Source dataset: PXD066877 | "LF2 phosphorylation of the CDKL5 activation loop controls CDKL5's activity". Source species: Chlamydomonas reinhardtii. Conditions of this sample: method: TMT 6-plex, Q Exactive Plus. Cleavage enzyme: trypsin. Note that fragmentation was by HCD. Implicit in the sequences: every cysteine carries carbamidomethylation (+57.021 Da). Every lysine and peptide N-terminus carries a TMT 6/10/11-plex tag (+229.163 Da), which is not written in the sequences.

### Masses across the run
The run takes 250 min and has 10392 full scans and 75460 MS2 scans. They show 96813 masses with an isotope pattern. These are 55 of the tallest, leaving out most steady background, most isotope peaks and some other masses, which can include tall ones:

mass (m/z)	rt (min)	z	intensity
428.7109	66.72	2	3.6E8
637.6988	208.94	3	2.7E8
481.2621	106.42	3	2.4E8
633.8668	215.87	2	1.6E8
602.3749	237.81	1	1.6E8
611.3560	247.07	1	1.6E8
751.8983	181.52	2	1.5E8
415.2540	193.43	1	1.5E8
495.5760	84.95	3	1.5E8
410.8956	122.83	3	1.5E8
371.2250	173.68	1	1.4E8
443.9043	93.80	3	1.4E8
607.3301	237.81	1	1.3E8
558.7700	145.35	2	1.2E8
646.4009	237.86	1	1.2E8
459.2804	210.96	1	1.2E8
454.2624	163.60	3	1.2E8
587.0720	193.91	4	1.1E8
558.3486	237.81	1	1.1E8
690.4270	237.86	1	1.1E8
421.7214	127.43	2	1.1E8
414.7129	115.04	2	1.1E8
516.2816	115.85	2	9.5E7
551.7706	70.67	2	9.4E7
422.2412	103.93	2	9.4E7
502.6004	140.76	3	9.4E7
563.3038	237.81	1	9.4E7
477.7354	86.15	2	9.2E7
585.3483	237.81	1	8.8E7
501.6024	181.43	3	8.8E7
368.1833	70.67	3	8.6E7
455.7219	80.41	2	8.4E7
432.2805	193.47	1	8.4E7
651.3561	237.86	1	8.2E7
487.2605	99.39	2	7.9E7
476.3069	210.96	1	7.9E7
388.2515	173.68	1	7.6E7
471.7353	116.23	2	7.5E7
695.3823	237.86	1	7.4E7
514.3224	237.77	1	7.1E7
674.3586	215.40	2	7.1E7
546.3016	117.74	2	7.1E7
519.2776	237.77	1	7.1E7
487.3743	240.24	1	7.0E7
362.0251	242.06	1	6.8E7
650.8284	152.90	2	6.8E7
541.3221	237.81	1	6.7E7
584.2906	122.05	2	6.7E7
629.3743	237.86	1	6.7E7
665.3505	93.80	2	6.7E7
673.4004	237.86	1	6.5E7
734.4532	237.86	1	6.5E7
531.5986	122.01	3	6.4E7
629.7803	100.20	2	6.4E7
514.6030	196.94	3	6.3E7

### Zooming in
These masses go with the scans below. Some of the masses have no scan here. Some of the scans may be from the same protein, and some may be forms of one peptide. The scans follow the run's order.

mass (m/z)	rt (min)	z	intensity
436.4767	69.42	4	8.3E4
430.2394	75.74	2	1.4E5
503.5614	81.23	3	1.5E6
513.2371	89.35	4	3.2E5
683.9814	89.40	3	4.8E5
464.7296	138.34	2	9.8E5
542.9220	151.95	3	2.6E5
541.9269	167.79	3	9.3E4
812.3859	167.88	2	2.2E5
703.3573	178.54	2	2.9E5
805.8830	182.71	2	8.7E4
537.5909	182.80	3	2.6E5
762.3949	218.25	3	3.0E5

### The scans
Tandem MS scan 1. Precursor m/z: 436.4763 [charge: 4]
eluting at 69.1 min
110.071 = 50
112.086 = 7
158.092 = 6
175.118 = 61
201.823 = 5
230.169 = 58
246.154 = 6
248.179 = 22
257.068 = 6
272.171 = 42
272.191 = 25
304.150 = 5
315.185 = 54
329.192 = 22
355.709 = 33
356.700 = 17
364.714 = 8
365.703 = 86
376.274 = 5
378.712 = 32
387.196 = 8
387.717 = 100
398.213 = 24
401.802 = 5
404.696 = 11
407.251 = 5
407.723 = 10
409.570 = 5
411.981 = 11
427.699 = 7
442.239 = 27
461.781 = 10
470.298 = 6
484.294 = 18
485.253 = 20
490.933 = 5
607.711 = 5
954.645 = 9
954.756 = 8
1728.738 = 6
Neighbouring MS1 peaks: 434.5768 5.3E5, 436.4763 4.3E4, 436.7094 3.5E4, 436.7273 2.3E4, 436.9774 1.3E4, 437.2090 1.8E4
Best hit: unidentified

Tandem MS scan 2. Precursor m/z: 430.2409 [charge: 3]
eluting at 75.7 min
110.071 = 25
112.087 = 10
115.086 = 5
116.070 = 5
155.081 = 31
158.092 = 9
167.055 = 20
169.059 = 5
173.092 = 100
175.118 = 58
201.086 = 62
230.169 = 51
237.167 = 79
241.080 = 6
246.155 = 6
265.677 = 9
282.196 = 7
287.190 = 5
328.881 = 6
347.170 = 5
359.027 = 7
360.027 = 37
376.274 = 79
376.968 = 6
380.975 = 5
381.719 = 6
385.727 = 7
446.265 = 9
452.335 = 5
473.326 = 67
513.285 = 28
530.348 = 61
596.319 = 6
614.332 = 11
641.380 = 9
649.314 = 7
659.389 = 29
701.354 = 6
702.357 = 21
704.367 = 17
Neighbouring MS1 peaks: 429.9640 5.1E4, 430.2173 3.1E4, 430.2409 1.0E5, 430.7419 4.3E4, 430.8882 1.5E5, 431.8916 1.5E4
Best hit: GGM[Oxidation]GGPGGPK
Probability correct: 40%
Protein: LsmAD domain-containing protein (CHLRE_01g063997v5, A0A2K3E8H7), if the peptide is right
Ion assignments:
- y1, 376.274
- y2, 473.326
- y2++, 237.167
- y3, 530.348
- y3++, 265.677
- b1, 287.190
- whole tag, 230.169

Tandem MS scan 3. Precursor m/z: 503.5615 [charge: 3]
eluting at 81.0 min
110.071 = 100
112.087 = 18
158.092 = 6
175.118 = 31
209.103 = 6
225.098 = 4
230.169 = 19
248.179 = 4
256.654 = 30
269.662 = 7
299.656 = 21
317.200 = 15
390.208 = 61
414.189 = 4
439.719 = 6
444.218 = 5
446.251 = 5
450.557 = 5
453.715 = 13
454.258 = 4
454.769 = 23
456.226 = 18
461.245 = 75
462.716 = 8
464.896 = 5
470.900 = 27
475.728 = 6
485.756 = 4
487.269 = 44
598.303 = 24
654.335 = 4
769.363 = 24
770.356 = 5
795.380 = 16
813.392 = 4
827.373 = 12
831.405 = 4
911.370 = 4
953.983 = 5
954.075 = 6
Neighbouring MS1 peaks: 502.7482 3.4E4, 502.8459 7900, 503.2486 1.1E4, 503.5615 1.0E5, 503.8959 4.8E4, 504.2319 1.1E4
Best hit: STS[Phospho]PGGDHAGASR
Probability correct: 80%
Competing matches: ST[Phospho]SPGGDHAGASR, 20%
Protein: Uncharacterized protein (CHLRE_03g166450v5, A0A2K3DWR8)
Ion assignments for the first candidate:
- y1, 175.118
- y4, 390.208
- y5, 461.245
- y6, 598.303
- y6++, 299.656
- y8, 770.356
- y9, 827.373
- y9++, 414.189
- y10++, 462.716
- b1, 317.200
- b7, 911.370
- y1-NH3, 158.092
- y5-NH3, 444.218
- y10-H2O++, 453.715
- b3-H3PO4, 487.269
- b7-H3PO4, 813.392
- b8-H3PO4++, 475.728
- prec-H3PO4+++, 470.900
- int(HA), 209.103
- immonium H, 110.071
- immonium R-NH3, 112.087
- whole tag, 230.169

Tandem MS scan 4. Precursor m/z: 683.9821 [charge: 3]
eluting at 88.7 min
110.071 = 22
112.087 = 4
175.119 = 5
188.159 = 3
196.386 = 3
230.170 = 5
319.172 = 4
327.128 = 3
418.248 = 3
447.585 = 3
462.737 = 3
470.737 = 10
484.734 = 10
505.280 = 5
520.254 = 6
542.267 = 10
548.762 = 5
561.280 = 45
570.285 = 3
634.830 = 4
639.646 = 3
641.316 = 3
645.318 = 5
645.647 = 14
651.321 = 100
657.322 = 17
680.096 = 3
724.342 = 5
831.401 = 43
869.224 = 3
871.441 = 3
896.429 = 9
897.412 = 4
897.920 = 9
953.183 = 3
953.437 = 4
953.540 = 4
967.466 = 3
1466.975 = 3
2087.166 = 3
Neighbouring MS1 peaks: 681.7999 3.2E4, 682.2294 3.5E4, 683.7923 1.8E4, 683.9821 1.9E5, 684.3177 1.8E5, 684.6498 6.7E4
Best hit: STSPGGDHAGASRPGS[Phospho]SGR
Probability correct: 80%
Competing matches: STSPGGDHAGAS[Phospho]RPGSSGR, 15%
Protein: Uncharacterized protein (CHLRE_03g166450v5, A0A2K3DWR8)
Ion assignments for the first candidate:
- y1, 175.119
- y3, 319.172
- b2, 418.248
- b3, 505.280
- b7, 831.401
- b8++, 484.734
- b9++, 520.254
- b10++, 548.762
- y6-H3PO4, 542.267
- y12-H3PO4++, 561.280
- y16-H3PO4++, 724.342
- prec-H3PO4+++, 651.321
- int(PGGD), 327.128
- immonium H, 110.071
- immonium R-NH3, 112.087
- whole tag, 230.170

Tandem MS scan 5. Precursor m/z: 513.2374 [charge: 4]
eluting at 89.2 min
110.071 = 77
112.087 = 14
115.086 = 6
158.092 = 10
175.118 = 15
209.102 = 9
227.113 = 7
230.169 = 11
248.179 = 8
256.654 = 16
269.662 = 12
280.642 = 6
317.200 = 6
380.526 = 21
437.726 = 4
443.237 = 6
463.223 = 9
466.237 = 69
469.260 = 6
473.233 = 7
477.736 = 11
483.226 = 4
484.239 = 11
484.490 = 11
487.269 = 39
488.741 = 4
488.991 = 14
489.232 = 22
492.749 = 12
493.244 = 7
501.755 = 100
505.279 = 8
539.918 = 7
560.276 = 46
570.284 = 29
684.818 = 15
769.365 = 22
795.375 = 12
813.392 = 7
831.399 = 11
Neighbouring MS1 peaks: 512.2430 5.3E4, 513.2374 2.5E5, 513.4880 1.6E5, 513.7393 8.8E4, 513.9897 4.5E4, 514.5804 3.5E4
Best hit: STS[Phospho]PGGDHAGASRPGSSGR
Probability correct: 75%
Competing matches: ST[Phospho]SPGGDHAGASRPGSSGR, 25%
Protein: Uncharacterized protein (CHLRE_03g166450v5, A0A2K3DWR8)
Ion assignments for the first candidate:
- y1, 175.118
- y5, 463.223
- y6, 560.276
- y6++, 280.642
- y9++, 437.726
- y10++, 466.237
- y11++, 501.755
- y12++, 570.284
- y12+++, 380.526
- y15++, 684.818
- y16+++, 489.232
- b1, 317.200
- y1-NH3, 158.092
- y11-H2O++, 492.749
- y11-NH3++, 493.244
- b3-H3PO4, 487.269
- b7-H3PO4, 813.392
- prec-H3PO4++++, 488.741
- int(HA), 209.102
- immonium H, 110.071
- immonium R-NH3, 112.087
- whole tag, 230.169

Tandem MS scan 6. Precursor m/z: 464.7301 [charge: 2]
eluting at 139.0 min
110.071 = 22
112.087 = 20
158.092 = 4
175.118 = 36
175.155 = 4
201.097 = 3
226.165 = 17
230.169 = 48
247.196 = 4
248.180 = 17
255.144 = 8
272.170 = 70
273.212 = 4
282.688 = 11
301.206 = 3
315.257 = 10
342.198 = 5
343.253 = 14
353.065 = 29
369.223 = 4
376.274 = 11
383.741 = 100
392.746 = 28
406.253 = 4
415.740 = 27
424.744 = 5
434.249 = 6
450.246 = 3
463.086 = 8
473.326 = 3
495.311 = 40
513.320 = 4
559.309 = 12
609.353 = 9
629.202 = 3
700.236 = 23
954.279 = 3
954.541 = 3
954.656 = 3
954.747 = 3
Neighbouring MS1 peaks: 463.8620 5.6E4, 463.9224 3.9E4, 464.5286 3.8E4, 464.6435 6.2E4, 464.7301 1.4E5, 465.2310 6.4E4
Best hit: unassigned

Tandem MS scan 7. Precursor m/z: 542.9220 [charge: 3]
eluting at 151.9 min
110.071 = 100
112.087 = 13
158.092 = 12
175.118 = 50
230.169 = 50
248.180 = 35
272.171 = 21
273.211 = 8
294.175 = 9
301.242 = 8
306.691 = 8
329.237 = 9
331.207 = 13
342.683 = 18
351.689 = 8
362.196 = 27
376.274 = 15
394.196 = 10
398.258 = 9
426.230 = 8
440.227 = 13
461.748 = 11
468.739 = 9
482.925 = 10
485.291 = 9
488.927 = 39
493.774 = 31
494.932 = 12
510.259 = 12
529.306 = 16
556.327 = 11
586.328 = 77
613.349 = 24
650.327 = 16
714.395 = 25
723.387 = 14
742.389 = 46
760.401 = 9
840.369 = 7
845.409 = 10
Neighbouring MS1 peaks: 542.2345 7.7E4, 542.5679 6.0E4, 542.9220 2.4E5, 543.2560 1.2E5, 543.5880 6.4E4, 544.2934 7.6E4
Best hit: VS[Phospho]SAGEHGSM[Oxidation]LAR
Probability correct: 80%
Competing matches: VSS[Phospho]AGEHGSM[Oxidation]LAR, 20%
Protein: CBS domain-containing protein (CHLRE_11g467541v5, A0A2K3D779)
Ion assignments for the first candidate:
- y1, 175.118
- y6, 650.327
- y7++, 394.196
- b1, 329.237
- b6, 840.369
- y1-NH3, 158.092
- y5-CH4SO, 529.306
- y6-CH4SO, 586.328
- y7-CH4SO, 723.387
- y7-CH4SO++, 362.196
- b2-H3PO4, 398.258
- b3-H3PO4, 485.291
- b4-H3PO4, 556.327
- b5-H3PO4, 613.349
- b6-H3PO4, 742.389
- b7-H3PO4++, 440.227
- b8-H3PO4++, 468.739
- a1, 301.242
- prec-H3PO4+++, 510.259
- immonium H, 110.071
- immonium R-NH3, 112.087
- whole tag, 230.169

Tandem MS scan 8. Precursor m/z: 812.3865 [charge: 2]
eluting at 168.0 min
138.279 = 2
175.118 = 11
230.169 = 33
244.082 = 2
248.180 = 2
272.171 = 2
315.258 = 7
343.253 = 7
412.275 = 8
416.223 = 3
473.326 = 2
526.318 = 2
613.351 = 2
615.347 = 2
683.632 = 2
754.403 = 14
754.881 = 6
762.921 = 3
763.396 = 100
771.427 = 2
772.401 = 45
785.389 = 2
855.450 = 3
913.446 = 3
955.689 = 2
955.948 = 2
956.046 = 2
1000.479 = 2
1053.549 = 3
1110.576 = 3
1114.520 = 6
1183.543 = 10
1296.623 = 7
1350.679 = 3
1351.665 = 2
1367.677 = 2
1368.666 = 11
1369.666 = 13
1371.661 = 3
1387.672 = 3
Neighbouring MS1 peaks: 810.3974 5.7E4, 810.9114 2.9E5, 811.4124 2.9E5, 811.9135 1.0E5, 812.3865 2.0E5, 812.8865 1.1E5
Best hit: IS[Phospho]NSGAGGPTGPGSR
Probability correct: 99%
Protein: mitogen-activated protein kinase kinase kinase (CHLRE_17g728700v5, A0A2K3CQT2)
Ion assignments:
- y1, 175.118
- y4, 416.223
- y9, 785.389
- y11, 913.446
- y12, 1000.479
- y13, 1114.520
- b1, 343.253
- y14-H3PO4, 1183.543
- b2-H3PO4, 412.275
- b3-H3PO4, 526.318
- b4-H3PO4, 613.351
- b8-H3PO4, 855.450
- b10-H3PO4, 1053.549
- b11-H3PO4, 1110.576
- b14-H3PO4, 1351.665
- a1, 315.258
- prec-H3PO4++, 763.396
- whole tag, 230.169

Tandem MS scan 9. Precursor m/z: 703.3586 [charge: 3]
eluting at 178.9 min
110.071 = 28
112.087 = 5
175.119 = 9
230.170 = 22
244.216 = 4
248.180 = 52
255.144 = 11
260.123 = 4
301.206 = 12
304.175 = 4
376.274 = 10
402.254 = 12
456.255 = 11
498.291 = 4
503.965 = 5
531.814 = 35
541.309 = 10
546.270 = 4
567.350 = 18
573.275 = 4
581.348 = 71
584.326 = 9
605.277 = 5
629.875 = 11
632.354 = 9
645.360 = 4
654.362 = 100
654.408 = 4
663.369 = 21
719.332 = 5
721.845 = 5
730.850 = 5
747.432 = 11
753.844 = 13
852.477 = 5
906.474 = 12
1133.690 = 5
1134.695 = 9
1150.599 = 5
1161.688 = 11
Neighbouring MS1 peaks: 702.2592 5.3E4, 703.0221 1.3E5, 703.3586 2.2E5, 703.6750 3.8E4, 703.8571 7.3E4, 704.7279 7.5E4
Best hit: AGSRPPPVAVPPHQEAS[Phospho]T selected as M+1
Probability correct: 75%
Protein: Uncharacterized protein (CHLRE_03g166450v5, A0A2K3DWR8), if the peptide is right
Ion assignments:
- y14++, 753.844
- b1, 301.206
- b9++, 531.814
- b10, 1161.688
- b10++, 581.348
- b11++, 629.875
- y3-H3PO4, 260.123
- a10, 1133.690
- immonium H, 110.071
- immonium R-NH3, 112.087
- whole tag, 230.170
- a10 M+1, 1134.695

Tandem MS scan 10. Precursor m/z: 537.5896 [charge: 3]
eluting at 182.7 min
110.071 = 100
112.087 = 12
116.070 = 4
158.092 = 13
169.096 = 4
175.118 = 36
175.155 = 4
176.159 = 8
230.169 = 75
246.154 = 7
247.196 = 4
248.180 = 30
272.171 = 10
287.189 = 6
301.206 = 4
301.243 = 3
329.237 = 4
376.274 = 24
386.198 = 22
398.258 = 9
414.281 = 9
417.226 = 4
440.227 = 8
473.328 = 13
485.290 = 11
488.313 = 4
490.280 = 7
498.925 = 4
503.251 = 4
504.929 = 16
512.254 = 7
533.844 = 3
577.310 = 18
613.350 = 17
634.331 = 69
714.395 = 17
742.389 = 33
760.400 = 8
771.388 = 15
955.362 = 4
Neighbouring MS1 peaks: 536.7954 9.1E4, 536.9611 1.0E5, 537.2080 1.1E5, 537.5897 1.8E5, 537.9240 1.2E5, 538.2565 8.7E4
Best hit: VS[Phospho]SAGEHGSMLAR
Probability correct: 85%
Competing matches: VSS[Phospho]AGEHGSMLAR, 15%
Protein: CBS domain-containing protein (CHLRE_11g467541v5, A0A2K3D779)
Ion assignments for the first candidate:
- y1, 175.118
- y2, 246.154
- y4, 490.280
- y5, 577.310
- y6, 634.331
- y7, 771.388
- y7++, 386.198
- b1, 329.237
- y1-NH3, 158.092
- b2-H3PO4, 398.258
- b3-H3PO4, 485.290
- b5-H3PO4, 613.350
- b6-H3PO4, 742.389
- b7-H3PO4++, 440.227
- b9-H3PO4++, 512.254
- a1, 301.243
- prec-H3PO4+++, 504.929
- immonium H, 110.071
- immonium R-NH3, 112.087
- whole tag, 230.169

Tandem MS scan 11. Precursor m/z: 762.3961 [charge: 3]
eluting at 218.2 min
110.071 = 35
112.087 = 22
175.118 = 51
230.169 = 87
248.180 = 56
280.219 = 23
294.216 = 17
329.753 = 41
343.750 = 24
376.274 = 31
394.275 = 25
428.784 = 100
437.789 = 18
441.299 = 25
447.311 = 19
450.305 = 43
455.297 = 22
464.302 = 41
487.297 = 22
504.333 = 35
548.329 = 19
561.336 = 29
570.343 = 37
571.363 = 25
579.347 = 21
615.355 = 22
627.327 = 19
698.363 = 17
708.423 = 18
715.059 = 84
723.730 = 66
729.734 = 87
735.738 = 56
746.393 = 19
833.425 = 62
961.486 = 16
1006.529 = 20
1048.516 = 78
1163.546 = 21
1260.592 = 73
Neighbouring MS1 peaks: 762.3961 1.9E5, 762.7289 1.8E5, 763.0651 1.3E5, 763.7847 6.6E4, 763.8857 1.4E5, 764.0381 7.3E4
Best hit: KVTS[Phospho]APDSQSMQAQLR
Probability correct: 95%
Protein: mitogen-activated protein kinase kinase kinase (CHLRE_17g728700v5, A0A2K3CQT2)
Ion assignments:
- y1, 175.118
- y4, 487.297
- y5, 615.355
- y6, 746.393
- y7, 833.425
- y8, 961.486
- y9, 1048.516
- y10, 1163.546
- y11, 1260.592
- b1++, 294.216
- b2++, 343.750
- b3++, 394.275
- b4-H3PO4++, 428.784
- b5-H3PO4++, 464.302
- b7-H3PO4++, 570.343
- prec-H3PO4+++, 729.734
- immonium R-NH3, 112.087
- whole tag, 230.169

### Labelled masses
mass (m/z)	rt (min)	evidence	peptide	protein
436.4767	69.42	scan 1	unlabelled	-
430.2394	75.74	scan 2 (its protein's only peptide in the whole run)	GGM[Oxidation]GGPGGPK (only a guess)	LsmAD domain-containing protein (A0A2K3E8H7), if the peptide is right (rests on one peptide)
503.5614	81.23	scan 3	STS[Phospho]PGGDHAGASR (site uncertain)	Uncharacterized protein (A0A2K3DWR8)
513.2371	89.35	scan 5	STS[Phospho]PGGDHAGASRPGSSGR (site uncertain)	Uncharacterized protein (A0A2K3DWR8)
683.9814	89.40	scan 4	STSPGGDHAGASRPGS[Phospho]SGR (site uncertain)	Uncharacterized protein (A0A2K3DWR8)
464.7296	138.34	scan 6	unlabelled	-
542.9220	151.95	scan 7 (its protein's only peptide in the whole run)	VS[Phospho]SAGEHGSM[Oxidation]LAR (site uncertain)	CBS domain-containing protein (A0A2K3D779) (rests on one peptide)
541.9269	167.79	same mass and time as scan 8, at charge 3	IS[Phospho]NSGAGGPTGPGSR	mitogen-activated protein kinase kinase kinase (A0A2K3CQT2)
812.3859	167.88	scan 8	IS[Phospho]NSGAGGPTGPGSR	mitogen-activated protein kinase kinase kinase (A0A2K3CQT2)
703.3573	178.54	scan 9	AGSRPPPVAVPPHQEAS[Phospho]T selected as M+1 (uncertain)	Uncharacterized protein (A0A2K3DWR8), if the peptide is right
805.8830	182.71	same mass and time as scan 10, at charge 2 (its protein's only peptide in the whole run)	VS[Phospho]SAGEHGSMLAR (site uncertain)	CBS domain-containing protein (A0A2K3D779) (rests on one peptide)
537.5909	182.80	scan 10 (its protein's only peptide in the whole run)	VS[Phospho]SAGEHGSMLAR (site uncertain)	CBS domain-containing protein (A0A2K3D779) (rests on one peptide)
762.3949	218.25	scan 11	KVTS[Phospho]APDSQSMQAQLR	mitogen-activated protein kinase kinase kinase (A0A2K3CQT2)

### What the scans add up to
- Scans 3, 4 and 5: 2 peptides of Uncharacterized protein (CHLRE_03g166450v5, A0A2K3DWR8). These scans cover residues 11-29 of its 608 residues. Scan 9 may belong here too.
- Scans 8 and 11: 2 peptides of mitogen-activated protein kinase kinase kinase (CHLRE_17g728700v5, A0A2K3CQT2). These scans cover residues 133-148 and 1146-1160 of its 1583 residues.